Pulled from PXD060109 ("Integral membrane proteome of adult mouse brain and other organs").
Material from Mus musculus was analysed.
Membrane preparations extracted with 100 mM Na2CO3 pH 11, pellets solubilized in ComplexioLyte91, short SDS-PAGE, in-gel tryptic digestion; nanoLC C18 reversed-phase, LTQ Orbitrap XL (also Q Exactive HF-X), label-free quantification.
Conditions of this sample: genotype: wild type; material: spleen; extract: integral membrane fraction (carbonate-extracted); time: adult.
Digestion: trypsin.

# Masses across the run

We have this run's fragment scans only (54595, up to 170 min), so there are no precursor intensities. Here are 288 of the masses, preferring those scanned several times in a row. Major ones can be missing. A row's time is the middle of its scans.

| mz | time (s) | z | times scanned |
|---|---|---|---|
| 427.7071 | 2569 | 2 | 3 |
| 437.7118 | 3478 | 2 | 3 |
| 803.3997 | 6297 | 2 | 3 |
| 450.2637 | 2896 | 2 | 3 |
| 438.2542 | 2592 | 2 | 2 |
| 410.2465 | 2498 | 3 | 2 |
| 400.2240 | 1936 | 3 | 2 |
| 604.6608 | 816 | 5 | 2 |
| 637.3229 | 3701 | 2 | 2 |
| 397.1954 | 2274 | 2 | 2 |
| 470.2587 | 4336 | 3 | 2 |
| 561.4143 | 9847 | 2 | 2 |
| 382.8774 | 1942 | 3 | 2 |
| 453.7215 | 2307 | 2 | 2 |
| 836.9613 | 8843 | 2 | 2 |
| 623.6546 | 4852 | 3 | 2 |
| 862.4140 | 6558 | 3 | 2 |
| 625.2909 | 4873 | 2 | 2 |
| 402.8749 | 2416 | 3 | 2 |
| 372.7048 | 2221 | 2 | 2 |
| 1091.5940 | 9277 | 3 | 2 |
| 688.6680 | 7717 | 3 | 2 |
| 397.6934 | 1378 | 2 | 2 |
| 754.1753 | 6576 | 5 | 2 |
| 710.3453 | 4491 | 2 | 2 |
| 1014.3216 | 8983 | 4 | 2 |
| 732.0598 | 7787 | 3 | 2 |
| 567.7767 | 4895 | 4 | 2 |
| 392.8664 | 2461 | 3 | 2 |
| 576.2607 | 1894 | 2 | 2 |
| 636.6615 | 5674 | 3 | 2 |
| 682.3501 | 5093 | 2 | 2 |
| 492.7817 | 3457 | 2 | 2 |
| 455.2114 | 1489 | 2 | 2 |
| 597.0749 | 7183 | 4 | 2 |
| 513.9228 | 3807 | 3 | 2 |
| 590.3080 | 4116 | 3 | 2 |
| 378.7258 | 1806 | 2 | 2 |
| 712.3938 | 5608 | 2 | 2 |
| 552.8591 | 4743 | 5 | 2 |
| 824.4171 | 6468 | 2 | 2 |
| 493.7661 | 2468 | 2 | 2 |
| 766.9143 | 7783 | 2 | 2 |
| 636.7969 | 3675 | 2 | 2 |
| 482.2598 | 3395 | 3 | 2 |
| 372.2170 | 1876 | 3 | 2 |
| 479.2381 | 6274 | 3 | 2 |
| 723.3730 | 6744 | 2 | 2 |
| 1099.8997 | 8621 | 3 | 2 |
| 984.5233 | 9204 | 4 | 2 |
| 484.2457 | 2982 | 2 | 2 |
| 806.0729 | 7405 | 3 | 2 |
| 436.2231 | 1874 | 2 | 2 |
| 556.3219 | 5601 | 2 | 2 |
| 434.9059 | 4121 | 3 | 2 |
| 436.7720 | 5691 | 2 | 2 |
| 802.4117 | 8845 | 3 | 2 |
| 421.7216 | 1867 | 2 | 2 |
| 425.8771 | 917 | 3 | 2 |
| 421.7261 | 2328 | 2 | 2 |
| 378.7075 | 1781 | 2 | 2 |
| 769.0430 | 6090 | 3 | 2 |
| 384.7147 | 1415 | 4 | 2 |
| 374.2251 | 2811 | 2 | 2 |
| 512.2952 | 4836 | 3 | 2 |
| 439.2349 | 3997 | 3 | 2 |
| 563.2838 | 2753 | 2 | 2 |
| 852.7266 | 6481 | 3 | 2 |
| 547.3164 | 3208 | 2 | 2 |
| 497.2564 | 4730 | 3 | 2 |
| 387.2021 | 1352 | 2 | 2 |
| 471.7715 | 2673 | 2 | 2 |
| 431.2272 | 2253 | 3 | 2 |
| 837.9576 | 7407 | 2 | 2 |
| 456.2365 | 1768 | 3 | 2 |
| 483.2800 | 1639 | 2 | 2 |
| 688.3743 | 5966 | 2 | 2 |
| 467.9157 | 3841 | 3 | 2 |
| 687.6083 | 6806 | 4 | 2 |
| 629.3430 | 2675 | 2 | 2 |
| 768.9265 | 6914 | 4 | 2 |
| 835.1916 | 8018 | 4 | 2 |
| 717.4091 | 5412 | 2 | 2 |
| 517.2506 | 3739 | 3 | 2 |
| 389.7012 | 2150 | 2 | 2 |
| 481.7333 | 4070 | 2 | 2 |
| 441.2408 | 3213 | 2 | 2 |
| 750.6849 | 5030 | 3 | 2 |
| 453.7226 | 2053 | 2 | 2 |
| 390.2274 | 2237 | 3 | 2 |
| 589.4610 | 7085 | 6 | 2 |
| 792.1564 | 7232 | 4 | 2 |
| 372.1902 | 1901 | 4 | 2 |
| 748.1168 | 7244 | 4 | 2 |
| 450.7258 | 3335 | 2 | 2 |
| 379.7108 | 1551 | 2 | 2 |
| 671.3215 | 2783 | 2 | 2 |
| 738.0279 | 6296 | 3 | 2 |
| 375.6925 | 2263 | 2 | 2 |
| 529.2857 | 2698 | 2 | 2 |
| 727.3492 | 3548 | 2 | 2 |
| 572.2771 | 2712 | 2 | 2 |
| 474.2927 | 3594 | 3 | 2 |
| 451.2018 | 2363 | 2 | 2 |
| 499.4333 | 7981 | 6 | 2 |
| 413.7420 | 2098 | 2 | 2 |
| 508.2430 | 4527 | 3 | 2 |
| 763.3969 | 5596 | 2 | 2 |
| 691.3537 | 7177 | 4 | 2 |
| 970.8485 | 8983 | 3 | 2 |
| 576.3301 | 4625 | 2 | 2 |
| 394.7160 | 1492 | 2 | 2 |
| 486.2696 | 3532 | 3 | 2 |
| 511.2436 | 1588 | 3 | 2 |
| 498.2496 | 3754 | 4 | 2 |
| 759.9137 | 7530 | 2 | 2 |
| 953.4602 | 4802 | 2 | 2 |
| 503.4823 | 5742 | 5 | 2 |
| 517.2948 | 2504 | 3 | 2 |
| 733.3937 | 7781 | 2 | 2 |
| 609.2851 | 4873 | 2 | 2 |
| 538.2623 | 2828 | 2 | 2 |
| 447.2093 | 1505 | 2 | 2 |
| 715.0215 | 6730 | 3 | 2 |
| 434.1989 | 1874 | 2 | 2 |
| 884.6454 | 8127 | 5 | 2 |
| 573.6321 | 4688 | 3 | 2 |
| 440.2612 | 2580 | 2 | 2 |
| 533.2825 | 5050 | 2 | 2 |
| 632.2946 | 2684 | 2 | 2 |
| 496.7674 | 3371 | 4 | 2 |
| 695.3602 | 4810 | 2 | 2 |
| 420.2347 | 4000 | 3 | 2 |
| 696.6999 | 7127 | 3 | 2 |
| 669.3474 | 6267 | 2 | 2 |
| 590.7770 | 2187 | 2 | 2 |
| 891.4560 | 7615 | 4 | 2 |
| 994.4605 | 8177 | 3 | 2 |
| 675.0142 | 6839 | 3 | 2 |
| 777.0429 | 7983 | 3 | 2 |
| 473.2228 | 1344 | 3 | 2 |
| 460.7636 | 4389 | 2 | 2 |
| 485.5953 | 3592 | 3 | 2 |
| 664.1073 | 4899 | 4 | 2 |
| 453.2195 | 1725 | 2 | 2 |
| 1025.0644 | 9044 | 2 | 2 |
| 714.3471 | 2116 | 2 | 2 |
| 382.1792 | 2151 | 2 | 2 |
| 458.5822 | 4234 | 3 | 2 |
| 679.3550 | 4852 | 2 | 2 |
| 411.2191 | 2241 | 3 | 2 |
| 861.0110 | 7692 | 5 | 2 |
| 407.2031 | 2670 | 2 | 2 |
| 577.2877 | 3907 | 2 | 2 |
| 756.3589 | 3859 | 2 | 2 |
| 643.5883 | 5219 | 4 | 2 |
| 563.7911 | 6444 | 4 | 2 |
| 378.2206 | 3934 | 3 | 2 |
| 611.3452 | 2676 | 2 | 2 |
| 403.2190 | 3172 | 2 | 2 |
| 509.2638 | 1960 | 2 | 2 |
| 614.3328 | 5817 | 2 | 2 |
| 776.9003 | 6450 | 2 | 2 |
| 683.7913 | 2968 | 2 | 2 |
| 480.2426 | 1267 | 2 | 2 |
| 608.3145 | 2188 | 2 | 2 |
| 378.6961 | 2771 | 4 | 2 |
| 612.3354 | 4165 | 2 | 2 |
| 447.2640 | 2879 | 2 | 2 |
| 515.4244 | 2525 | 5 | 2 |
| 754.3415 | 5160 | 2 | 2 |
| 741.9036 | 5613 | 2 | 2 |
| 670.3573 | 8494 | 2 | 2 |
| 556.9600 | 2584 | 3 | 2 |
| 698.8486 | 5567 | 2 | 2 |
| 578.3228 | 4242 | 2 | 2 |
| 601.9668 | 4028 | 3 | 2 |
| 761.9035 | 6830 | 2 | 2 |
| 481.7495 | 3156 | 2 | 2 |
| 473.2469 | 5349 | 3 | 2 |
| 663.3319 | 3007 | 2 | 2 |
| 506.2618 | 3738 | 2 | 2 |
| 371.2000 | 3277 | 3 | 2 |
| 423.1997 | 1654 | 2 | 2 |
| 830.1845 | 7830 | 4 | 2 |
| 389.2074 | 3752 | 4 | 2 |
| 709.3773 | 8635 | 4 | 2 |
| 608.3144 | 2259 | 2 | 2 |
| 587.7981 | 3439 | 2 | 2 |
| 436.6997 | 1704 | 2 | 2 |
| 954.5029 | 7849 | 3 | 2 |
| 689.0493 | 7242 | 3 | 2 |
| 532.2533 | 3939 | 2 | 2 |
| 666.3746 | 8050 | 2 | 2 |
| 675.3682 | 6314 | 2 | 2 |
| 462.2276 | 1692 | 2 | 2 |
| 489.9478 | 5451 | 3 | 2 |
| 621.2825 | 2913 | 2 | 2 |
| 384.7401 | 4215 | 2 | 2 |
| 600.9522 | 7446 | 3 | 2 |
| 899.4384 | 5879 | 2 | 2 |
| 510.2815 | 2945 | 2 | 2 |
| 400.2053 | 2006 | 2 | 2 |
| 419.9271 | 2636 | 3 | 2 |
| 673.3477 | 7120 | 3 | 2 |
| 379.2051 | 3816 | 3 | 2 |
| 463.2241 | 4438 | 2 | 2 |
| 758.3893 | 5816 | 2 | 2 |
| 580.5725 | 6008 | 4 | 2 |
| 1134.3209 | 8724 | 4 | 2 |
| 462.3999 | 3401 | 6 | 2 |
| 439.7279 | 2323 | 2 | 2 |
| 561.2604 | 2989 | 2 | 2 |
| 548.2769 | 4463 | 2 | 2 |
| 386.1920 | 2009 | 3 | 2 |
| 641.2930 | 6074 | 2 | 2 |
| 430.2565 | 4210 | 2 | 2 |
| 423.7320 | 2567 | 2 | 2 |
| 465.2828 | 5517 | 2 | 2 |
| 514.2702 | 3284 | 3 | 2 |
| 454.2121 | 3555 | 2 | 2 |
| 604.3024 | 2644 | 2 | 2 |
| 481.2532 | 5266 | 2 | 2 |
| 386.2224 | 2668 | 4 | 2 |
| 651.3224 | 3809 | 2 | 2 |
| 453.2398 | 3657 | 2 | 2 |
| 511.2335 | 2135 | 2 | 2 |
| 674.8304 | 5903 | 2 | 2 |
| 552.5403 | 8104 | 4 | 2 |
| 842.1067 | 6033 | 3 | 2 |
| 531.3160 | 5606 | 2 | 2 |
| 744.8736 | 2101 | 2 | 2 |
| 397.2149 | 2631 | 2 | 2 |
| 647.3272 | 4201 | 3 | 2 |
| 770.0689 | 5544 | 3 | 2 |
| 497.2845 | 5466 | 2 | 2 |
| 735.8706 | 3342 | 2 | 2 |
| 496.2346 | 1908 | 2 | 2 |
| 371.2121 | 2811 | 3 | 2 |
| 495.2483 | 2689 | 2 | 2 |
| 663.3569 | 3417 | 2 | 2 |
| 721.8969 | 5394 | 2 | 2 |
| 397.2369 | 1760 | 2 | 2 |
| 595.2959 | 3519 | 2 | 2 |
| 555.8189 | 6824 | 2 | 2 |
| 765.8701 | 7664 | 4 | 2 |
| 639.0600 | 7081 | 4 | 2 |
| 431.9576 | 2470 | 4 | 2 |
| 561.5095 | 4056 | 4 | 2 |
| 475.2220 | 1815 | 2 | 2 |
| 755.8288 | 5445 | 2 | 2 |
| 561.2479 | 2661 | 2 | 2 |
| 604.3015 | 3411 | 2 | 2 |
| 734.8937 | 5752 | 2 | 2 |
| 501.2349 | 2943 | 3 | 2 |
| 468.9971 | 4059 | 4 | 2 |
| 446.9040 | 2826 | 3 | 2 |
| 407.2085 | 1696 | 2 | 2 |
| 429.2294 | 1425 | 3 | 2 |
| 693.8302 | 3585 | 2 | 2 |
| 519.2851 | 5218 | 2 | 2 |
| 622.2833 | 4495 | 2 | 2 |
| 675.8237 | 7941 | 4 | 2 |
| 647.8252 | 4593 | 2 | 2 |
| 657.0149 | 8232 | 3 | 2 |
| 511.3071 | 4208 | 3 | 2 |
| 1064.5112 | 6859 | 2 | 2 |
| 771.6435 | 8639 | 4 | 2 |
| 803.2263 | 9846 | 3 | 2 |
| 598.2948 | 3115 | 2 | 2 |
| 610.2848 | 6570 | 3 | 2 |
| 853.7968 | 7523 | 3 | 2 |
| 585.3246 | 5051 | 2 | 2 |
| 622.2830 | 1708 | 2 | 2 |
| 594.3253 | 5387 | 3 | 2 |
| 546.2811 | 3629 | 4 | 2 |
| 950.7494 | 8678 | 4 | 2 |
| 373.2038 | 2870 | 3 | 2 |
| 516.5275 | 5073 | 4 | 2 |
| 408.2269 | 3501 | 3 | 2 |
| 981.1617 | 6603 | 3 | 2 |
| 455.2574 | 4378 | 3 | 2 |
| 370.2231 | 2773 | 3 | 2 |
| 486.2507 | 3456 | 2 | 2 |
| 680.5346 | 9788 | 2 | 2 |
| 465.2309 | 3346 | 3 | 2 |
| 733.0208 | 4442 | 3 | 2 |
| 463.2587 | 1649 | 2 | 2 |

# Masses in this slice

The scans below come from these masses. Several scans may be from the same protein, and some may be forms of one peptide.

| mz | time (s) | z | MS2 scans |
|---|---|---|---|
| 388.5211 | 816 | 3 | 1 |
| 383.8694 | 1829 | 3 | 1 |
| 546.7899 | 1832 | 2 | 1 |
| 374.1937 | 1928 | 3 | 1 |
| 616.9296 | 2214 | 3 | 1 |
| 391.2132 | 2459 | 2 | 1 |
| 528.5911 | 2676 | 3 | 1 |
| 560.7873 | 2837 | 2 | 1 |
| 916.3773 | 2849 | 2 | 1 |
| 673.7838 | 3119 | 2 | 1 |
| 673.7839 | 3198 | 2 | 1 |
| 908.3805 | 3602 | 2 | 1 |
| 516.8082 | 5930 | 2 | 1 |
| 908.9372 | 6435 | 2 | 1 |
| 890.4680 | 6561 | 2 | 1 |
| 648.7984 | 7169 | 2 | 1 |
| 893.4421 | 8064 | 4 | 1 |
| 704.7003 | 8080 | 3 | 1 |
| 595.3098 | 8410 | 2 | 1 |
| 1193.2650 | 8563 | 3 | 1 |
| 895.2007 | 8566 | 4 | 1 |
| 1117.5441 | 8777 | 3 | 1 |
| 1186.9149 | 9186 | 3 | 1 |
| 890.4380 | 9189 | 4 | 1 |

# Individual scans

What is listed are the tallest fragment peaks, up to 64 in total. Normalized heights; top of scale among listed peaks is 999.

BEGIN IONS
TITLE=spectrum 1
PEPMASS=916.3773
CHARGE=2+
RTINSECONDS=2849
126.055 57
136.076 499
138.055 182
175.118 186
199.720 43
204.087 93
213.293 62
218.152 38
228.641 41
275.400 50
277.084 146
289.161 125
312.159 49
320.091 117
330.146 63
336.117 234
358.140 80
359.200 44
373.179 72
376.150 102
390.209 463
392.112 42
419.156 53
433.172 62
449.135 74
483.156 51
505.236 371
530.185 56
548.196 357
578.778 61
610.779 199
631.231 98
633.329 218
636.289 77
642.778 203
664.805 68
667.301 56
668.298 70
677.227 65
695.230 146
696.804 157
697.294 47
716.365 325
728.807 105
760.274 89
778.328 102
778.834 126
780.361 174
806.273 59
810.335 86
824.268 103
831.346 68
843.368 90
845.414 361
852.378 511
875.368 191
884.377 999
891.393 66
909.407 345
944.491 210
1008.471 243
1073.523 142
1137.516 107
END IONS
Proposed peptides:
1. (pyro)-QTYGDM(ox)EVEM(ox)KDTNR - 99%
Protein: Receptor-type tyrosine-protein phosphatase C (Ptprc, P06800)
Ion assignments:
136.076	Imm-Y
175.118	y1
277.084	M(ox)E internal
289.161	y2
320.091	GDM(ox) internal
336.117	YGD internal
358.140	b3-18
373.179	y3-17
376.150	b3
390.209	y3
392.112	DM(ox)E internal
433.172	b4
449.135	GDM(ox)E internal
483.156	YGDM(ox) internal
505.236	y4
530.185	b5-18
548.196	b5
610.779	y10-64(2+)
631.231	b6-64
633.329	y5
642.778	y10(2+)
677.227	b6-18
695.230	b6
696.804	y12-64(2+)
716.365	y6-64
728.807	y12(2+)
760.274	b7-64
780.361	y6
806.273	b7-18
810.335	y13(2+)
824.268	b7
845.414	y7-64
884.377	precursor-64(2+)
891.393	y7-18
909.407	y7
1008.471	y8
1073.523	y9-64
1137.516	y9

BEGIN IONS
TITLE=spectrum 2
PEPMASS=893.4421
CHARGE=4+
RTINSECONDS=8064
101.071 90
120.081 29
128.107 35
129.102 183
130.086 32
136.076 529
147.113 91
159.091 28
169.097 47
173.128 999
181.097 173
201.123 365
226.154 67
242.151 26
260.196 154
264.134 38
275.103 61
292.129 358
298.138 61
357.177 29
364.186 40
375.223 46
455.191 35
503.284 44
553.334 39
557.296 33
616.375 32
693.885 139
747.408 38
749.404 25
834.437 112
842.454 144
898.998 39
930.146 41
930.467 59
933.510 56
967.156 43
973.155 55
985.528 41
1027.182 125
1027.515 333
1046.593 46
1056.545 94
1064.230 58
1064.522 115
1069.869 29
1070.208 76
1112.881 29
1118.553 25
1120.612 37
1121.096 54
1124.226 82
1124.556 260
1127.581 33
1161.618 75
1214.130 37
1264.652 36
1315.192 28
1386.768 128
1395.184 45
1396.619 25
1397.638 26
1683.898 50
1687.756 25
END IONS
Proposed peptides:
1. TVYQYQC(cam)TTWKGEELPAEPKDLVSMIQDLK - 99%
Protein: Receptor-type tyrosine-protein phosphatase C (Ptprc, P06800)
Ion assignments:
101.071	Imm-Q
129.102	y1-18
130.086	y1-17
136.076	Imm-Y
147.113	y1
159.091	Imm-W
169.097	PA internal
173.128	a2
201.123	b2
226.154	PK internal
242.151	IQ internal
260.196	y2
264.134	YQ-28 internal
292.129	YQ internal
298.138	PAE internal
357.177	IQD internal
364.186	b3
375.223	y3
455.191	YQY internal
503.284	y4
553.334	PKDLV internal
616.375	y5
693.885	y12(2+)
747.408	y6
749.404	y13-18(2+)
834.437	y7
842.454	y15(2+)
898.998	y16(2+)
930.146	y24(3+)
933.510	y8
1027.182	y26(3+)
1027.515	y26(3+)+i
1046.593	y9
1056.545	y19(2+)
1069.869	y27(3+)
1070.208	y27(3+)+i
1120.612	y20(2+)
1124.226	y28(3+)
1124.556	y28(3+)+i
1161.618	y10
1386.768	y12
1683.898	y15

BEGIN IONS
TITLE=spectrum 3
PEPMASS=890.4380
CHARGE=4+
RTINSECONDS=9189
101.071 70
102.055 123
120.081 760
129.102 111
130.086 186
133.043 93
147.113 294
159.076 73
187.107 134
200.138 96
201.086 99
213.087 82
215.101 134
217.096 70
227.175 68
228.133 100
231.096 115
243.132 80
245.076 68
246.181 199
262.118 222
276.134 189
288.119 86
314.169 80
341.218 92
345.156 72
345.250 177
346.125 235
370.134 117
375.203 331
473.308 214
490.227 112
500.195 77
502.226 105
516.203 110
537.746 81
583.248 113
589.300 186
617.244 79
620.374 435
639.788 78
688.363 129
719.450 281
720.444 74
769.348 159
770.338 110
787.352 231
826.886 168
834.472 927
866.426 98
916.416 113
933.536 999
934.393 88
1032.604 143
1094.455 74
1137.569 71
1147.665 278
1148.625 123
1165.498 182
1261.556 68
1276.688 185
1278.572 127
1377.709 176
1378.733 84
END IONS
Proposed peptides:
1. DGSQQTGLFC(cam)ALFNLLESAETEDVVDVFQVVK - 99%
Protein: Receptor-type tyrosine-protein phosphatase C (Ptprc, P06800)
Ion assignments:
101.071	Imm-Q
102.055	Imm-E
120.081	Imm-F
129.102	y1-18
130.086	y1-17
133.043	Imm-C(cam)
147.113	y1
159.076	TG internal
187.107	DV-28 internal
200.138	NL-28 internal
201.086	AE internal
213.087	ET-18 internal
215.101	DV internal
227.175	LL internal
228.133	NL internal
231.096	ET internal
243.132	LE internal
245.076	ED internal
246.181	y2
262.118	FN internal
276.134	FQ internal
288.119	ESA internal
314.169	DVV internal
341.218	NLL internal
345.156	C(cam)AL internal
345.250	y3
346.125	TED internal
370.134	b4-18
375.203	LFN internal
473.308	y4
490.227	DVFQ internal
516.203	b5
617.244	b6
620.374	y5
719.450	y6
769.348	b8-18
770.338	b8-17
787.352	b8
834.472	y7
916.416	b9-18
933.536	y8
1032.604	y9
1094.455	b10
1165.498	b11
1261.556	b12-17
1276.688	y11
1278.572	b12
1377.709	y12

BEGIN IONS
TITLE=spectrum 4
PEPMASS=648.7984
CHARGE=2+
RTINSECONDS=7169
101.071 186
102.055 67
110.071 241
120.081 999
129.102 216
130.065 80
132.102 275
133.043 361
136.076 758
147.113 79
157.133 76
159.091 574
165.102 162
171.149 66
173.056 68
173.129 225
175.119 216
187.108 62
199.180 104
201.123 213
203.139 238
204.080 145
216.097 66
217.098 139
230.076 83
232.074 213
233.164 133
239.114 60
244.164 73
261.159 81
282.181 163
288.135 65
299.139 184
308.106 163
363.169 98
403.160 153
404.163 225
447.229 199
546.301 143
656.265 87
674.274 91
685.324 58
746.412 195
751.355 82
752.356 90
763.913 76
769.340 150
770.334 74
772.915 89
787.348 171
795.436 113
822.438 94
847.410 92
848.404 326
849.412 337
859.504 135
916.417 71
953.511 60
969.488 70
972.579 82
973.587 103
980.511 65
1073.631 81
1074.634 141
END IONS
Proposed peptides:
1. DGSQQTGLFC(cam)AL - 90%
Protein: Receptor-type tyrosine-protein phosphatase C (Ptprc, P06800)
Ion assignments:
101.071	Imm-Q
120.081	Imm-F
132.102	y1
133.043	Imm-C(cam)
173.056	b2
203.139	y2
363.169	y3
656.265	b7-18
674.274	b7
769.340	b8-18
770.334	b8-17
916.417	b9-18

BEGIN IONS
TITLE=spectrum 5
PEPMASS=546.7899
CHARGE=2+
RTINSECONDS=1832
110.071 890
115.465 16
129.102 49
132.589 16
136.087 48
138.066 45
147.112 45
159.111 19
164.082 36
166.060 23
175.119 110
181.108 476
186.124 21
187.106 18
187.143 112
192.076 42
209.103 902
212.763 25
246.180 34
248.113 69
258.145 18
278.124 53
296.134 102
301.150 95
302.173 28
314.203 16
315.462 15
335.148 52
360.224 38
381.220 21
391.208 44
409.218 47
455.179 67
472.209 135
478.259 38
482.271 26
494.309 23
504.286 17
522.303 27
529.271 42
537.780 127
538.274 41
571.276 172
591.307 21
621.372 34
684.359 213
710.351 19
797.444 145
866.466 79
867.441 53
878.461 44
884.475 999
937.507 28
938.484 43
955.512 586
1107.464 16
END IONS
Proposed peptides:
1. HASILVHC(cam)R - 99%
Protein: Receptor-type tyrosine-protein phosphatase C (Ptprc, P06800)
Ion assignments:
110.071	Imm-H
175.119	y1
181.108	a2
209.103	b2
278.124	b3-18
296.134	b3
335.148	y2
391.208	b4-18
409.218	b4
455.179	y3-17
472.209	y3
478.259	y8(2+)
494.309	a5
522.303	b5
537.780	precursor-18(2+)
538.274	precursor-17(2+)
571.276	y4
621.372	b6
684.359	y5
797.444	y6
866.466	y7-18
867.441	y7-17
884.475	y7
937.507	y8-18
938.484	y8-17
955.512	y8

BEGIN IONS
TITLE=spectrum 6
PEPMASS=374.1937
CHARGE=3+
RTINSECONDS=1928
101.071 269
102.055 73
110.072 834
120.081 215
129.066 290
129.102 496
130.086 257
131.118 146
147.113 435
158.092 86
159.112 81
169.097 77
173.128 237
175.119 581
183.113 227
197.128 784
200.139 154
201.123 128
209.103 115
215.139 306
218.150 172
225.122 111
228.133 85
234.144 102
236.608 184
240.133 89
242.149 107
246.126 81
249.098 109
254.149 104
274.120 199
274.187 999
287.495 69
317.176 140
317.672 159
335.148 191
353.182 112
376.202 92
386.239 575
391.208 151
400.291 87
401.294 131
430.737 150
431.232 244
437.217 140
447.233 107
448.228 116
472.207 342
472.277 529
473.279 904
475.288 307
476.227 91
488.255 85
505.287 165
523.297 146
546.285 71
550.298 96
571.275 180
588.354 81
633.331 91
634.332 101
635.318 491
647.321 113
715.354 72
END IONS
Against scan 5, this peptide measures about 27.99 Da heavier. Shared peaks include scan 5's b2, y1, y2, y3 and y4. Moved by the same mass: scan 5's b4 to 437.217, b5 to 550.298.
Proposed peptides:
1. HAS(fo)ILVHC(cam)R - 80%
Protein: Receptor-type tyrosine-protein phosphatase C (Ptprc, P06800), if the peptide is right
Ion assignments:
110.072	Imm-H
158.092	y1-17
175.119	y1
209.103	b2
236.608	y3(2+)
335.148	y2
437.217	b4
448.228	y7-17(2+)
472.207	y3
550.298	b5
571.275	y4

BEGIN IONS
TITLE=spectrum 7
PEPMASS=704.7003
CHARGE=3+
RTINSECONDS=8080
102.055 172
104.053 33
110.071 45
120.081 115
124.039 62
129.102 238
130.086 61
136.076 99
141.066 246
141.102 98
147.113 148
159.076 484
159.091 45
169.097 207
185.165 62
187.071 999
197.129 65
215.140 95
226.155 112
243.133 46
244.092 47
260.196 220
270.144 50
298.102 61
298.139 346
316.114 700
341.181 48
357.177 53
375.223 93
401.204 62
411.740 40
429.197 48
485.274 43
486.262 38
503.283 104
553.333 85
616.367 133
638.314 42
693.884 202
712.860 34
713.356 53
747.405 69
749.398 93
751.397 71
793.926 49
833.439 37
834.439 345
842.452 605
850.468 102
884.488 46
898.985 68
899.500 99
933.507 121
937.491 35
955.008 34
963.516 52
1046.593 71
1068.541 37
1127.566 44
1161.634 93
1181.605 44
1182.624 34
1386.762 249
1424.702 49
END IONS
Compared with scan 2, the neutral mass is about 1458.66 Da lighter. Recurring here: that scan's y6, y7, y8, y9, y12, y12(2+), y15(2+) and y16(2+).
Proposed peptides:
1. GEELPAEPKDLVSMIQDLK - 99%
Protein: Receptor-type tyrosine-protein phosphatase C (Ptprc, P06800)
Ion assignments:
102.055	Imm-E
104.053	Imm-M
129.102	y1-18
130.086	y1-17
141.102	PA-28 internal
147.113	y1
159.076	a2
169.097	PA internal
187.071	b2
215.140	EL-28 internal
226.155	PK internal
243.133	EL internal
244.092	QD internal
260.196	y2
298.102	b3-18
298.139	PAE internal
316.114	b3
341.181	PKD internal
357.177	IQD internal
375.223	y3
401.204	a4
429.197	b4
485.274	y4-18
503.283	y4
553.333	PKDLV internal
616.367	y5
638.314	PAEPKD internal
693.884	y12(2+)
747.405	y6
749.398	y13-18(2+)
793.926	y14(2+)
833.439	y15-18(2+)
834.439	y7
842.452	y15(2+)
898.985	y16(2+)
933.507	y8
955.008	y17-17(2+)
963.516	y17(2+)
1046.593	y9
1386.762	y12

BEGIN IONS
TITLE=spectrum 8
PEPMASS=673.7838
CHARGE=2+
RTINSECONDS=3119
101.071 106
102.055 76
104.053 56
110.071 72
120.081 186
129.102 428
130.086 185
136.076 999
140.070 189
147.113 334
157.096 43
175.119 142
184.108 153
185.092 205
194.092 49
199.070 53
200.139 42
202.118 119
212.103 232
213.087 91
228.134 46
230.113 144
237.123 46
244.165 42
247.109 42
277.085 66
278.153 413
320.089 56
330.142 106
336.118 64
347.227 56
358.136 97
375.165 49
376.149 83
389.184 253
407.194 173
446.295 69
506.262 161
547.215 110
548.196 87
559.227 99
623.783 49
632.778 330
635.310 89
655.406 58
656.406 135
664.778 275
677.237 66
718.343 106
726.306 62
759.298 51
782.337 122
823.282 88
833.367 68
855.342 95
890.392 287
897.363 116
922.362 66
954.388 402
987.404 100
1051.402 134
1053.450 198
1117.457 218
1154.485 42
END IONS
Proposed peptides:
1. QTYGDM(ox)EVEMK - 99%
Protein: Receptor-type tyrosine-protein phosphatase C (Ptprc, P06800)
Ion assignments:
101.071	a1
102.055	Imm-E
104.053	Imm-M
129.102	y1-18
130.086	y1-17
136.076	Imm-Y
147.113	y1
202.118	a2
212.103	b2-18
213.087	b2-17
230.113	b2
277.085	M(ox)E internal
278.153	y2
320.089	GDM(ox) internal
336.118	YGD internal
375.165	b3-18
376.149	b3-17
389.184	y3-18
407.194	y3
506.262	y4
547.215	b5-18
548.196	b5-17
559.227	y9(2+)
635.310	y5
664.778	precursor-18(2+)
718.343	y6-64
782.337	y6
823.282	b7-18
833.367	y7-64
890.392	y8-64
897.363	y7
922.362	b8-18
954.388	y8
1051.402	b9-18
1053.450	y9-64
1117.457	y9

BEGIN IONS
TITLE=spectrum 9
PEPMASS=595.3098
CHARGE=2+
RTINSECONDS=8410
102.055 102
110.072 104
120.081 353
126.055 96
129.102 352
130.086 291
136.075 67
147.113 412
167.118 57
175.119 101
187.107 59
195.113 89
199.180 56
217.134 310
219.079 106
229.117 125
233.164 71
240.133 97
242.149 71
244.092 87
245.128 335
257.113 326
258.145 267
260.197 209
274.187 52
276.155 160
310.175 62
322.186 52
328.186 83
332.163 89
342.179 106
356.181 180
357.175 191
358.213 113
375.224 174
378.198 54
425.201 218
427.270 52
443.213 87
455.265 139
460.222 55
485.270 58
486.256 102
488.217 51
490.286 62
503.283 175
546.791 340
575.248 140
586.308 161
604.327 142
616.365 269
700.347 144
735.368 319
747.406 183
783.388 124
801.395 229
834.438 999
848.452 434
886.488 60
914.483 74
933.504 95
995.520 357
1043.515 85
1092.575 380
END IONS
Compared with scan 7, this peptide measures about 922.47 Da lighter. Shared peaks include that scan's y1, y2, y3, y4, y5, y6, y7 and y8.
Proposed peptides:
1. (fo)-DLVSMIQDLK - 85%
Protein: Receptor-type tyrosine-protein phosphatase C (Ptprc, P06800)
Ion assignments:
129.102	y1-18
130.086	y1-17
147.113	y1
229.117	a2
257.113	b2
260.197	y2
328.186	a3
332.163	SMI internal
356.181	b3
357.175	IQD internal
375.224	y3
425.201	b4-18
443.213	b4
460.222	SMIQ internal
485.270	y4-18
486.256	y4-17
488.217	MIQD internal
503.283	y4
586.308	precursor-18(2+)
616.365	y5
747.406	y6
834.438	y7
933.504	y8
1043.515	b9

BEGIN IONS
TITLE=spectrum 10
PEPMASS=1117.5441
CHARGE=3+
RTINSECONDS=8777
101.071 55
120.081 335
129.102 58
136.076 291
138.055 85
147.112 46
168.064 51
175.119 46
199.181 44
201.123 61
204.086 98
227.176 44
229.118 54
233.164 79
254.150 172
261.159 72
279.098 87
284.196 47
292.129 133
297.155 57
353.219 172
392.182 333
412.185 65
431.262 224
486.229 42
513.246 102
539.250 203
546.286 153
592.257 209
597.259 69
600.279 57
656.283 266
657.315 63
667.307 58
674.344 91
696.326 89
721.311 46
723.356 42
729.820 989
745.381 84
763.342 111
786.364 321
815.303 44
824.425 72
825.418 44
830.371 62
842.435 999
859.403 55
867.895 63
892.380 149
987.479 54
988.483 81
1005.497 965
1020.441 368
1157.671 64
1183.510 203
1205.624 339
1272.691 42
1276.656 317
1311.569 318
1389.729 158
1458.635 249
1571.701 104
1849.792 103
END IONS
Proposed peptides:
1. PGVVC(cam)SYEQYQFLYDIIASIYPAQNGQVK - 90%
Protein: Receptor-type tyrosine-protein phosphatase C (Ptprc, P06800)
Ion assignments:
101.071	Imm-Q
120.081	Imm-F
129.102	y1-18
136.076	Imm-Y
147.112	y1
254.150	b3
297.155	PAQ internal
353.219	b4
392.182	LYD internal
431.262	y4
513.246	b5
539.250	FLYD internal
600.279	b6
763.342	b7
824.425	y8-17
892.380	b8
987.479	y9-17
1020.441	b9
1183.510	b10
1311.569	b11
1458.635	b12
1571.701	b13
1849.792	b15

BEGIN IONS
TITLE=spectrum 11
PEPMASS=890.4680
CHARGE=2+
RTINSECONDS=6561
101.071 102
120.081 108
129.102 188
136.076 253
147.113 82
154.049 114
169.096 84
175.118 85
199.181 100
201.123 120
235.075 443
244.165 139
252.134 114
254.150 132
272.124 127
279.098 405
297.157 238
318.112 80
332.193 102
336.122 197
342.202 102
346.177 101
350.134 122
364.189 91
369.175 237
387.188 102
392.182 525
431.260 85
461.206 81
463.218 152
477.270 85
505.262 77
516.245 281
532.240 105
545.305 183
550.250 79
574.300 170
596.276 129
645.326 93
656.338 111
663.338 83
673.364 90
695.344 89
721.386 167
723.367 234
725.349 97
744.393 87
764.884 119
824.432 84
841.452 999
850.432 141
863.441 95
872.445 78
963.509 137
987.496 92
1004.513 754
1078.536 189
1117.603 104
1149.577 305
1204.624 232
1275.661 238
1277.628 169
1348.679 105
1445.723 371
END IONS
Compared with scan 10, this peptide measures about 1570.69 Da lighter. The peaks in common include that scan's y1 and y4. Moved by the same mass: scan 10's b15 to 279.098 (b2 here).
Proposed peptides:
1. YDIIASIYPAQNGQVK - 99%
Protein: Receptor-type tyrosine-protein phosphatase C (Ptprc, P06800)
Ion assignments:
101.071	Imm-Q
129.102	y1-18
136.076	Imm-Y
147.113	y1
169.096	PA internal
201.123	SI internal
279.098	b2
297.157	PAQ internal
342.202	DII internal
364.189	a3
392.182	b3
431.260	y4
477.270	a4
505.262	b4
545.305	y5
596.276	PAQNGQ internal
645.326	b6-18
656.338	y6-17
663.338	b6
673.364	y6
744.393	y7
824.432	y8-17
841.452	y8
987.496	y9-17
1004.513	y9
1117.603	y10
1204.624	y11
1275.661	y12

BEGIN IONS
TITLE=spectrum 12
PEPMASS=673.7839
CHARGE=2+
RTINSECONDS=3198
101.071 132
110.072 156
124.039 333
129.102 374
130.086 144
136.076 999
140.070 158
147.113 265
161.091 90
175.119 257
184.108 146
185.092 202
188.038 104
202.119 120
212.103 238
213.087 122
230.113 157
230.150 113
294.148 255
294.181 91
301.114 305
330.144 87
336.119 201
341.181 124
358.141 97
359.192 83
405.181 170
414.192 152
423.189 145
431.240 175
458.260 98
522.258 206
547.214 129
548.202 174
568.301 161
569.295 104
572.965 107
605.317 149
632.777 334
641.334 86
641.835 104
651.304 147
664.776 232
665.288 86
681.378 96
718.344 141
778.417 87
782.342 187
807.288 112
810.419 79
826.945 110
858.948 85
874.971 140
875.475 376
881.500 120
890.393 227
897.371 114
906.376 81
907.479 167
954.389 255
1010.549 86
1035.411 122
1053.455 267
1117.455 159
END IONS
Same precursor as scan 8. A modification may sit on another residue here, which would move the fragments between the two sites. The peaks in common include that scan's b2, y1, y6, y7, y8 and y9.
Proposed peptides:
1. QTYGDMEVEM(ox)K - 99%
Protein: Receptor-type tyrosine-protein phosphatase C (Ptprc, P06800)
Ion assignments:
101.071	a1
129.102	y1-18
130.086	y1-17
136.076	Imm-Y
147.113	y1
202.119	a2
212.103	b2-18
213.087	b2-17
230.113	b2
230.150	y2-64
294.148	y2
336.119	YGD internal
359.192	y3-64
405.181	y3-18
423.189	y3
458.260	y4-64
522.258	y4
547.214	b5-18
548.202	b5-17
651.304	y5
664.776	precursor-18(2+)
718.344	y6-64
782.342	y6
890.393	y8-64
897.371	y7
954.389	y8
1035.411	b9-18
1053.455	y9-64
1117.455	y9

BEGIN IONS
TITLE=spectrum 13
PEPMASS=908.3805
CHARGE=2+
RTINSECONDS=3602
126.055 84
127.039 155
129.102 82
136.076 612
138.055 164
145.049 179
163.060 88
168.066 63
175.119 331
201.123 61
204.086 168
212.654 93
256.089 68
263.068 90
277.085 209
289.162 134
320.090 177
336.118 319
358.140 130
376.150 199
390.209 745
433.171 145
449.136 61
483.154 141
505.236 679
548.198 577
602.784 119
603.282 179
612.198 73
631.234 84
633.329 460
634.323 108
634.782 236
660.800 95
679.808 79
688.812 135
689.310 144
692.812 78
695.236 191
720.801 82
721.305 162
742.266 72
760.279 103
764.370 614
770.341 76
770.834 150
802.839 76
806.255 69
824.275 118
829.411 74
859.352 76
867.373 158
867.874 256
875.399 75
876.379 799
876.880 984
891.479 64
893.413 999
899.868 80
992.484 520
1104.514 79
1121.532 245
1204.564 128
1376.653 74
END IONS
Compared with scan 1, this peptide measures about 15.99 Da lighter. Recurring here: that scan's b5, b6, b7, y1, y2, y3, y4 and y5. Moved by the same mass, divided by the ion's charge: that scan's y6 to 764.370, y7 to 893.413, y8 to 992.484, y9 to 1121.532, y10(2+) to 634.782.
Proposed peptides:
1. (pyro)-QTYGDM(ox)EVEMKDTNR - 99%
Protein: Receptor-type tyrosine-protein phosphatase C (Ptprc, P06800)
Ion assignments:
136.076	Imm-Y
175.119	y1
263.068	DM(ox) internal
277.085	M(ox)E internal
289.162	y2
320.090	GDM(ox) internal
336.118	YGD internal
358.140	b3-18
376.150	b3
390.209	y3
433.171	b4
449.136	GDM(ox)E internal
483.154	YGDM(ox) internal
505.236	y4
548.198	b5
602.784	y10-64(2+)
631.234	b6-64
633.329	y5
634.782	y10(2+)
688.812	y12-64(2+)
689.310	y12-64(2+)+i
695.236	b6
720.801	y12(2+)
760.279	b7-64
764.370	y6
824.275	b7
859.352	b8-64
875.399	y7-18
876.379	y7-17
893.413	y7
899.868	precursor-17(2+)
992.484	y8
1121.532	y9
1204.564	y10-64

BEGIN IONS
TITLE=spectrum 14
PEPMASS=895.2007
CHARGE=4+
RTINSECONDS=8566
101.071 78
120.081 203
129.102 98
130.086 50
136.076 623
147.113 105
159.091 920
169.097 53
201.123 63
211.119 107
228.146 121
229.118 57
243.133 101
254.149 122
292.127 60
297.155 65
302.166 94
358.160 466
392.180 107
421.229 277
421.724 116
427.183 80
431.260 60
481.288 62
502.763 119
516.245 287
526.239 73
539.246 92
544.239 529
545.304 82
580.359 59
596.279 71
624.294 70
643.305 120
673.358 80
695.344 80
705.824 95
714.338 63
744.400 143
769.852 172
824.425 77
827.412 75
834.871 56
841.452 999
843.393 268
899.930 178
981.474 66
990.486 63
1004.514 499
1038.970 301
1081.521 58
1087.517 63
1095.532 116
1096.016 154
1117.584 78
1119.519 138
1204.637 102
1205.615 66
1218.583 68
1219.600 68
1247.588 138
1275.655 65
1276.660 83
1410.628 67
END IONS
Relative to scan 10, this peptide measures about 227.16 Da heavier. Shared peaks include scan 10's y1 and y4. Moved by the same mass: that scan's b7 to 990.486 (b9 here), b8 to 1119.519 (b10 here), b9 to 1247.588 (b11 here).
Proposed peptides:
1. ARPGVVC(cam)SYEQYQFLYDIIASIYPAQNGQVK - 99%
Protein: Receptor-type tyrosine-protein phosphatase C (Ptprc, P06800)
Ion assignments:
101.071	Imm-Q
120.081	Imm-F
129.102	y1-18
130.086	y1-17
136.076	Imm-Y
147.113	y1
169.097	PA internal
201.123	SI internal
211.119	b2-17
228.146	b2
229.118	DI internal
254.149	PGV internal
292.127	QY internal
297.155	PAQ internal
392.180	LYD internal
421.229	y8(2+)
431.260	y4
481.288	b5
502.763	y9(2+)
539.246	FLYD internal
545.304	y5
580.359	b6
596.279	PAQNGQ internal
624.294	b11(2+)
673.358	y6
705.824	b12(2+)
744.400	y7
769.852	b13(2+)
824.425	y8-17
827.412	b8
834.871	b14-17(2+)
841.452	y8
843.393	b14(2+)
899.930	b15(2+)
981.474	b16(2+)
990.486	b9
1004.514	y9
1038.970	b17(2+)
1095.532	b18(2+)
1117.584	y10
1119.519	b10
1204.637	y11
1247.588	b11
1275.655	y12
1276.660	y12+i
1410.628	b12

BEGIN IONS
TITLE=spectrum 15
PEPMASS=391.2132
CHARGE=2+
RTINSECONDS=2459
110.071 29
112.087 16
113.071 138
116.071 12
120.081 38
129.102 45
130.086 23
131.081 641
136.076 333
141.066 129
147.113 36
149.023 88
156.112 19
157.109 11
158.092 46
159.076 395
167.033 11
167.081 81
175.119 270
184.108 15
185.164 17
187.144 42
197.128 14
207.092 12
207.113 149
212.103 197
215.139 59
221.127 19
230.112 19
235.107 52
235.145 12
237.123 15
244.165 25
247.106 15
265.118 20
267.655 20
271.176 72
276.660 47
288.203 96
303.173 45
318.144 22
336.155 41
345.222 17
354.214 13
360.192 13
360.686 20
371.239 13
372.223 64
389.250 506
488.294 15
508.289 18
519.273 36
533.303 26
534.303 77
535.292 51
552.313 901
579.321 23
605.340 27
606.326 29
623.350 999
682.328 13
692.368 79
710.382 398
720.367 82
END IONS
Proposed peptides:
1. ASAYTLR - 99%
Protein: Receptor-type tyrosine-protein phosphatase C (Ptprc, P06800)
Ion assignments:
112.087	Imm-R-17
131.081	a2
136.076	Imm-Y
141.066	b2-18
157.109	y1-18
158.092	y1-17
159.076	b2
175.119	y1
187.144	TL-28 internal
197.128	TL-18 internal
207.113	AY-28 internal
212.103	b3-18
215.139	TL internal
230.112	b3
235.107	AY internal
237.123	YT-28 internal
247.106	YT-18 internal
265.118	YT internal
267.655	y4-18(2+)
271.176	y2-17
276.660	y4(2+)
288.203	y2
303.173	y5-18(2+)
318.144	AYT-18 internal
336.155	AYT internal
371.239	y3-18
372.223	y3-17
389.250	y3
534.303	y4-18
535.292	y4-17
552.313	y4
605.340	y5-18
606.326	y5-17
623.350	y5
692.368	y6-18
710.382	y6

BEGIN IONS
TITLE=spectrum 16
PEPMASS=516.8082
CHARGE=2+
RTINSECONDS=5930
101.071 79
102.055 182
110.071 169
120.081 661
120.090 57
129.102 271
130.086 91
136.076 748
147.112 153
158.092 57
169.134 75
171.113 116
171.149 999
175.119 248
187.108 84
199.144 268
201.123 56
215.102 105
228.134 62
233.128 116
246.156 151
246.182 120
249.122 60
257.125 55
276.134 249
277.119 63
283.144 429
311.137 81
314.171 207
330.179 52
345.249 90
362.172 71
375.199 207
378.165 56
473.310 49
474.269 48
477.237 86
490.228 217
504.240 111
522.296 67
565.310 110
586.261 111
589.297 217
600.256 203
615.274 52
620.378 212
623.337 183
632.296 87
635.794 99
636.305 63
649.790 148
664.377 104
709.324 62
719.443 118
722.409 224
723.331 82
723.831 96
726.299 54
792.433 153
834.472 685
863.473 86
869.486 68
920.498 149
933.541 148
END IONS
Compared with scan 3, this peptide measures about 2526.12 Da lighter. Shared peaks include scan 3's y1, y2, y3, y4, y5, y6, y7 and y8.
Proposed peptides:
1. VVDVFQVVK - 99%
Protein: Receptor-type tyrosine-protein phosphatase C (Ptprc, P06800)
Ion assignments:
101.071	Imm-Q
120.081	Imm-F
129.102	y1-18
130.086	y1-17
147.112	y1
171.149	a2
199.144	b2
246.182	y2
314.171	b3
345.249	y3
362.172	DVF internal
473.310	y4
474.269	VFQV internal
490.228	DVFQ internal
620.378	y5
719.443	y6
834.472	y7
869.486	b8-17
933.541	y8

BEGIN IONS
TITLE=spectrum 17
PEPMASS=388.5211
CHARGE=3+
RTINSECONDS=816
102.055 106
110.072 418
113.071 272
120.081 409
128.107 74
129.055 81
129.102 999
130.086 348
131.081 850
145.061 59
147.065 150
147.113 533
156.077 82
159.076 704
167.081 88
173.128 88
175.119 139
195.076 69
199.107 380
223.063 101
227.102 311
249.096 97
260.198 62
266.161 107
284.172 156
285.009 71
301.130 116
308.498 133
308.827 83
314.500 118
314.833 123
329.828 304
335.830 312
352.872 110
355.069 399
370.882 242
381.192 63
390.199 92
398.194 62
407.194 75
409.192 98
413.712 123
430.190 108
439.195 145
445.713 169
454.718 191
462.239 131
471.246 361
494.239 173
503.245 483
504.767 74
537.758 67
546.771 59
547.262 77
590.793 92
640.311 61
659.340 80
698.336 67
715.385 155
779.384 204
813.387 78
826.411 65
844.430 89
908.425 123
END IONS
Proposed peptides:
1. ASPEGM(ox)KYHK - 99%
Protein: Receptor-type tyrosine-protein phosphatase C (Ptprc, P06800)
Ion assignments:
102.055	Imm-E
110.072	Imm-H
129.102	y1-18
130.086	y1-17
131.081	a2
147.113	y1
159.076	b2
266.161	y2-18
284.172	y2
335.830	y8(3+)
390.199	y6(2+)
445.713	y7-18(2+)
454.718	y7(2+)
471.246	y8-64(2+)
494.239	y8-18(2+)
503.245	y8(2+)
537.758	y9-18(2+)
715.385	y6-64
779.384	y6
844.430	y7-64
908.425	y7

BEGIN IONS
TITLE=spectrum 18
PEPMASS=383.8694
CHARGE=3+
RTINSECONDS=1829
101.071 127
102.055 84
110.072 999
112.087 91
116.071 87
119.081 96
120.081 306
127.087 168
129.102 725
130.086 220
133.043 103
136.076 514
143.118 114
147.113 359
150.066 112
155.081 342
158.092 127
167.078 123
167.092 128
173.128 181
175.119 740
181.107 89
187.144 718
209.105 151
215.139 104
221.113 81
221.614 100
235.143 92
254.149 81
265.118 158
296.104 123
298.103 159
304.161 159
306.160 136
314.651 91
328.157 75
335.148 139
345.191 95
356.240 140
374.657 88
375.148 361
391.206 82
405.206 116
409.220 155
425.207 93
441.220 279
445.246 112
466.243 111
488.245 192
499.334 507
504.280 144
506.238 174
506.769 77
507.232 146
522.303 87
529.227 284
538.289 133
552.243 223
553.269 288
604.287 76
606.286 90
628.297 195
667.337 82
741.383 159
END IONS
Against scan 5, this peptide measures about 57.02 Da heavier. The peaks in common include scan 5's b2, b4, b5, y1 and y2. Shifted by that mass, divided by the ion's charge: scan 5's y3 to 529.227, y4 to 628.297, y5 to 741.383, y8(2+) to 506.769.
Proposed peptides:
1. HASILVH(cam)C(cam)R - 90%
Protein: Receptor-type tyrosine-protein phosphatase C (Ptprc, P06800)
Ion assignments:
110.072	Imm-H
112.087	Imm-R-17
133.043	Imm-C(cam)
158.092	y1-17
175.119	y1
181.107	a2
209.105	b2
265.118	y3(2+)
314.651	y4(2+)
335.148	y2
391.206	b4-18
409.220	b4
488.245	b8(2+)
506.769	y8(2+)
522.303	b5
529.227	y3
628.297	y4
741.383	y5

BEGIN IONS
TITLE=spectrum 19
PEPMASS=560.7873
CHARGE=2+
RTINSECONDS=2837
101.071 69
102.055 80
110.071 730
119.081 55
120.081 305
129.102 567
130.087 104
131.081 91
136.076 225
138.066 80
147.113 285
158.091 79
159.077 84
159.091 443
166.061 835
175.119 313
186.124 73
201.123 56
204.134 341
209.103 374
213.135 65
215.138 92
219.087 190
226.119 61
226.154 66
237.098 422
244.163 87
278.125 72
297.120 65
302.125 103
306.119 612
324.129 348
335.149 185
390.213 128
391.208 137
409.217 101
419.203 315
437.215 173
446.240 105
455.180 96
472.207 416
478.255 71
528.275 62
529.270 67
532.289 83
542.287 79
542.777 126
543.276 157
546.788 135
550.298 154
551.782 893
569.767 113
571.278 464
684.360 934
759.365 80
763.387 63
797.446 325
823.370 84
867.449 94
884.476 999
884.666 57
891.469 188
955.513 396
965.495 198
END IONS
Relative to scan 5, this peptide measures about 27.99 Da heavier. The peaks in common include that scan's y2, y3, y4, y5, y6, y7, y8 and y8(2+). Shifted by that mass: that scan's b2 to 237.098, b3 to 324.129, b4 to 437.215, b5 to 550.298.
Proposed peptides:
1. (fo)-HASILVHC(cam)R - 90%
Protein: Receptor-type tyrosine-protein phosphatase C (Ptprc, P06800)
Ion assignments:
110.071	Imm-H
131.081	AS-28 internal
138.066	a1
158.091	y1-17
159.077	AS internal
166.061	b1
175.119	y1
201.123	SI internal
209.103	a2
219.087	b2-18
237.098	b2
306.119	b3-18
324.129	b3
335.149	y2
409.217	a4
419.203	b4-18
437.215	b4
455.180	y3-17
472.207	y3
478.255	y8(2+)
532.289	b5-18
550.298	b5
551.782	precursor-18(2+)
571.278	y4
684.360	y5
797.446	y6
867.449	y7-17
884.476	y7
955.513	y8

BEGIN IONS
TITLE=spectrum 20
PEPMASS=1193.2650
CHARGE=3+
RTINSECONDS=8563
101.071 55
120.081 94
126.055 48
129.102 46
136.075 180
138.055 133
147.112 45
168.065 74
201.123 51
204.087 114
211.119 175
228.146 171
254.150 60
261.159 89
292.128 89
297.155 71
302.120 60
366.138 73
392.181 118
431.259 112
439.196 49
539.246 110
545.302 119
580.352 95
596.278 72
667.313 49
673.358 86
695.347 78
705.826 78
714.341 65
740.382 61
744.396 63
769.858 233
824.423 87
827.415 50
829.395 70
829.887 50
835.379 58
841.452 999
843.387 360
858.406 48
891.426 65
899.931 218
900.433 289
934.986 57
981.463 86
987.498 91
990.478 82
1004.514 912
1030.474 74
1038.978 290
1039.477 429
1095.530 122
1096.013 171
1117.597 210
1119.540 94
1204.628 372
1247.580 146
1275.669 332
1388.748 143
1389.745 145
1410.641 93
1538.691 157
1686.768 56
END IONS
Same neutral mass as scan 14, at another charge and at about the same time. Shared peaks include scan 14's y5, y6, y7, y8, y9, y10, y11 and y12.
Proposed peptides:
1. ARPGVVC(cam)SYEQYQFLYDIIASIYPAQNGQVK - 99%
Protein: Receptor-type tyrosine-protein phosphatase C (Ptprc, P06800)
Ion assignments:
101.071	Imm-Q
120.081	Imm-F
129.102	y1-18
136.075	Imm-Y
147.112	y1
201.123	SI internal
211.119	b2-17
228.146	b2
254.150	PGV internal
261.159	FL internal
292.128	QY internal
297.155	PAQ internal
392.181	LYD internal
431.259	y4
439.196	YQF internal
539.246	FLYD internal
545.302	y5
580.352	b6
596.278	PAQNGQ internal
673.358	y6
705.826	b12(2+)
740.382	b7
744.396	y7
769.858	b13(2+)
824.423	y8-17
827.415	b8
841.452	y8
843.387	b14(2+)
891.426	b15-17(2+)
899.931	b15(2+)
900.433	b15(2+)+i
981.463	b16(2+)
987.498	y9-17
990.478	b9
1004.514	y9
1030.474	b17-17(2+)
1038.978	b17(2+)
1039.477	b17(2+)+i
1095.530	b18(2+)
1117.597	y10
1204.628	y11
1247.580	b11
1275.669	y12
1388.748	y13
1389.745	y13+i
1410.641	b12
1538.691	b13

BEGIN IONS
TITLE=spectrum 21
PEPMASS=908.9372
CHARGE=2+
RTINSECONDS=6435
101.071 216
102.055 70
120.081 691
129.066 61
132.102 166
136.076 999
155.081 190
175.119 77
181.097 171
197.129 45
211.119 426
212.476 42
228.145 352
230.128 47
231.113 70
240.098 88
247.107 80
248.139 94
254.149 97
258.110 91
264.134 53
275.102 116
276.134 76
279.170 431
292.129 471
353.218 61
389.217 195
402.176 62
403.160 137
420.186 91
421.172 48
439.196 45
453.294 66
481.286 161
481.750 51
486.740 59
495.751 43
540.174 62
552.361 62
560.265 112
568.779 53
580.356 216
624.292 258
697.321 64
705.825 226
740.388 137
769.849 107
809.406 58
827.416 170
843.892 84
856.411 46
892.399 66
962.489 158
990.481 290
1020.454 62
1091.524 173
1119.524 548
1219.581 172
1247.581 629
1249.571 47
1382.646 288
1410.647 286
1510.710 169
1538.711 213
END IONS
Against scan 20, this peptide measures about 1760.91 Da lighter. Shared peaks include that scan's b7, b8, b9, b11, b12, b12(2+), b13 and b13(2+).
Proposed peptides:
1. ARPGVVC(cam)SYEQYQFL - 99%
Protein: Receptor-type tyrosine-protein phosphatase C (Ptprc, P06800)
Ion assignments:
101.071	Imm-Q
102.055	Imm-E
120.081	Imm-F
132.102	y1
136.076	Imm-Y
155.081	PG internal
211.119	b2-17
228.145	b2
240.098	EQ-18 internal
248.139	QF-28 internal
254.149	PGV internal
258.110	EQ internal
264.134	QY-28 internal
276.134	QF internal
279.170	y2
292.129	QY internal
353.218	PGVV internal
389.217	y3-18
403.160	YEQ-18 internal
420.186	QYQ internal
421.172	YEQ internal
439.196	YQF internal
453.294	a5
481.286	b5
486.740	b9-18(2+)
540.174	C(cam)SYE internal
552.361	a6
560.265	b10(2+)
580.356	b6
624.292	b11(2+)
705.825	b12(2+)
740.388	b7
769.849	b13(2+)
809.406	b8-18
827.416	b8
962.489	a9
990.481	b9
1091.524	a10
1119.524	b10
1219.581	a11
1247.581	b11
1382.646	a12
1410.647	b12
1510.710	a13
1538.711	b13

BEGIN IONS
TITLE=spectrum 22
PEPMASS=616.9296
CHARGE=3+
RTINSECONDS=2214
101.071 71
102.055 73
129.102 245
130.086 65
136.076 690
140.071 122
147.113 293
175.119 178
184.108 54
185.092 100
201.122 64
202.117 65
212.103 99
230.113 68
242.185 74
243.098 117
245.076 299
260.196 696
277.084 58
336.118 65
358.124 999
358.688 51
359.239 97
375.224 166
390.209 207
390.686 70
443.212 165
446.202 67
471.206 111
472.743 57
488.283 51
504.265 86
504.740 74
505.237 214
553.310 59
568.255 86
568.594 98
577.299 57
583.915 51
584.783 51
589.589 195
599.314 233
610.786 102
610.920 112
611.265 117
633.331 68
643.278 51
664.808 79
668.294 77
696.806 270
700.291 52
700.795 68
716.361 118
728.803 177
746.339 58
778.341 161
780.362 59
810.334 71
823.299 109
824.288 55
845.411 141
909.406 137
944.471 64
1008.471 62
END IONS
Against scan 1, the neutral mass is about 17.03 Da heavier. The peaks in common include that scan's y3, y4, y5, y6, y7, y8, y12(2+) and y13(2+).
Proposed peptides:
1. QTYGDM(ox)EVEM(ox)KDTNR - 99%
Protein: Receptor-type tyrosine-protein phosphatase C (Ptprc, P06800)
Ion assignments:
101.071	a1
102.055	Imm-E
136.076	Imm-Y
175.119	y1
202.117	a2
212.103	b2-18
230.113	b2
336.118	YGD internal
358.688	y6-64(2+)
390.209	y3
390.686	y6(2+)
446.202	y7-18(2+)
472.743	y8-64(2+)
504.740	y8(2+)
505.237	y4
610.920	precursor-18(3+)
633.331	y5
668.294	y11-64(2+)
696.806	y12-64(2+)
700.291	y11(2+)
700.795	y11(2+)+i
716.361	y6-64
728.803	y12(2+)
780.362	y6
810.334	y13(2+)
823.299	b7-18
845.411	y7-64
909.406	y7
944.471	y8-64
1008.471	y8

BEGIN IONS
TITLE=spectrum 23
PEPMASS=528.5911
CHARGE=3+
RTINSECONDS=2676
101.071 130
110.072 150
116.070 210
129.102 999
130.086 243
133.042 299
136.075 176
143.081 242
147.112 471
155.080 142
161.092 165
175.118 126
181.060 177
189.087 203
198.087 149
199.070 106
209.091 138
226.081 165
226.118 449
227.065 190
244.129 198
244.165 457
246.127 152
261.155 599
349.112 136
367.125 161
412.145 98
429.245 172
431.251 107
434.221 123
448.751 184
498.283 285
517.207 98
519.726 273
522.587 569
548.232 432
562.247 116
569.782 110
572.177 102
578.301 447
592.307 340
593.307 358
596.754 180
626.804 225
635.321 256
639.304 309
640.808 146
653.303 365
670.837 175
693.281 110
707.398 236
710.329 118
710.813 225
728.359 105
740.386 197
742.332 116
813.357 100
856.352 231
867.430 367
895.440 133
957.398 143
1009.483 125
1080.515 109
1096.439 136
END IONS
Proposed peptides:
1. QDANC(cam)VRPDGPLNK - 99%
Protein: Receptor-type tyrosine-protein phosphatase C (Ptprc, P06800)
Ion assignments:
101.071	a1
129.102	y1-18
130.086	y1-17
133.042	Imm-C(cam)
147.112	y1
155.080	GP internal
226.081	b2-18
227.065	b2-17
244.129	y2-17
261.155	y2
412.145	b4-17
448.751	y8(2+)
498.283	y9(2+)
519.726	b9-18(2+)
522.587	precursor-18(3+)
548.232	b10-18(2+)
569.782	y10-17(2+)
572.177	b5-17
578.301	y10(2+)
596.754	b11-18(2+)
626.804	y11-17(2+)
635.321	y11(2+)
653.303	b12-18(2+)
670.837	y12(2+)
710.329	b13-18(2+)
710.813	b13-17(2+)
728.359	y13(2+)
740.386	y7
1096.439	b10-17

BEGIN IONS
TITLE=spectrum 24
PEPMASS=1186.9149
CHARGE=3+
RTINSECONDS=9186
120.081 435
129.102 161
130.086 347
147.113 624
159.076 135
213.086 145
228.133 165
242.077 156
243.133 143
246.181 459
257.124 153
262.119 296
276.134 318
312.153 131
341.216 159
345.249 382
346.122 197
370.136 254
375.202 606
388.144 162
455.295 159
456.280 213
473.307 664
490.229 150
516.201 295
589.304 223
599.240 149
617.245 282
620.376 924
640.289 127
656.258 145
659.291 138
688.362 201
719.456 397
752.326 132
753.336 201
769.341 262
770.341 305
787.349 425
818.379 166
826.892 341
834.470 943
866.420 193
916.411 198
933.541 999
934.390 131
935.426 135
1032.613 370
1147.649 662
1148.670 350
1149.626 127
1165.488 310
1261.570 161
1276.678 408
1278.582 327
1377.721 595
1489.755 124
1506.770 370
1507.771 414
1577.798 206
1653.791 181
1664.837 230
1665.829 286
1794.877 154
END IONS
Same neutral mass as scan 3, in a different charge state and at about the same time. The peaks in common include that scan's y4, y5, y6, y7, y8, y9, y11 and y12.
Proposed peptides:
1. DGSQQTGLFC(cam)ALFNLLESAETEDVVDVFQVVK - 99%
Protein: Receptor-type tyrosine-protein phosphatase C (Ptprc, P06800)
Ion assignments:
120.081	Imm-F
129.102	y1-18
130.086	y1-17
147.113	y1
159.076	TG internal
228.133	NL internal
242.077	b3-18
243.133	LE internal
246.181	y2
257.124	QQ internal
262.119	FN internal
276.134	FQ internal
341.216	NLL internal
345.249	y3
346.122	TED internal
370.136	b4-18
375.202	LFN internal
388.144	b4
455.295	y4-18
456.280	y4-17
473.307	y4
490.229	DVFQ internal
516.201	b5
599.240	b6-18
617.245	b6
620.376	y5
656.258	b7-18
719.456	y6
769.341	b8-18
770.341	b8-17
787.349	b8
834.470	y7
916.411	b9-18
933.541	y8
1032.613	y9
1147.649	y10
1165.488	b11
1261.570	b12-17
1276.678	y11
1278.582	b12
1377.721	y12
1489.755	y13-17
1506.770	y13
1507.771	y13+i
1577.798	y14
1664.837	y15
1665.829	y15+i

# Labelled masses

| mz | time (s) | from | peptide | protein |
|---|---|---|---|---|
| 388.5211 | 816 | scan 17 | ASPEGM(ox)KYHK | Ptprc |
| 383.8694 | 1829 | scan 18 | HASILVH(cam)C(cam)R | Ptprc |
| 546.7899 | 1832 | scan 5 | HASILVHC(cam)R | Ptprc |
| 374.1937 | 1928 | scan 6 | HAS(fo)ILVHC(cam)R (uncertain) | Ptprc, if the peptide is right |
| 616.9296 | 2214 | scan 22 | QTYGDM(ox)EVEM(ox)KDTNR | Ptprc |
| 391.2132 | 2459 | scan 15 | ASAYTLR | Ptprc |
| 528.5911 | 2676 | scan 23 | QDANC(cam)VRPDGPLNK | Ptprc |
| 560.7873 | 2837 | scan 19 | (fo)-HASILVHC(cam)R | Ptprc |
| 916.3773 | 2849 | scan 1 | (pyro)-QTYGDM(ox)EVEM(ox)KDTNR | Ptprc |
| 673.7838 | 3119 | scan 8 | QTYGDM(ox)EVEMK | Ptprc |
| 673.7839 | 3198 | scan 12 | QTYGDMEVEM(ox)K | Ptprc |
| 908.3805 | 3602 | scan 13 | (pyro)-QTYGDM(ox)EVEMKDTNR | Ptprc |
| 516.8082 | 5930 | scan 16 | VVDVFQVVK | Ptprc |
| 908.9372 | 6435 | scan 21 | ARPGVVC(cam)SYEQYQFL | Ptprc |
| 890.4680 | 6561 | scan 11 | YDIIASIYPAQNGQVK | Ptprc |
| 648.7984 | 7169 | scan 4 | DGSQQTGLFC(cam)AL | Ptprc |
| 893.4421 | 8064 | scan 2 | TVYQYQC(cam)TTWKGEELPAEPKDLVSMIQDLK | Ptprc |
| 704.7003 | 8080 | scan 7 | GEELPAEPKDLVSMIQDLK | Ptprc |
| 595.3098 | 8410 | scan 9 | (fo)-DLVSMIQDLK | Ptprc |
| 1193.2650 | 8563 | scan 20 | ARPGVVC(cam)SYEQYQFLYDIIASIYPAQNGQVK | Ptprc |
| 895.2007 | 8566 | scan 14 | ARPGVVC(cam)SYEQYQFLYDIIASIYPAQNGQVK | Ptprc |
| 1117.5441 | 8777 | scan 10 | PGVVC(cam)SYEQYQFLYDIIASIYPAQNGQVK | Ptprc |
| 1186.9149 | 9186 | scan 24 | DGSQQTGLFC(cam)ALFNLLESAETEDVVDVFQVVK | Ptprc |
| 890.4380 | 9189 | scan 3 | DGSQQTGLFC(cam)ALFNLLESAETEDVVDVFQVVK | Ptprc |

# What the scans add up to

- Scans 1, 2, 3, 4, 5, 7, 8, 9, 10, 11, 12, 13, 14, 15, 16, 17, 18, 19, 20, 21, 22, 23 and 24: 16 peptides of Receptor-type tyrosine-protein phosphatase C (Ptprc, P06800). These scans cover residues 1070-1091, 1105-1134, 1140-1190, 1195-1225 and 1244-1257 of its 1293 residues. Scan 6 may belong here too.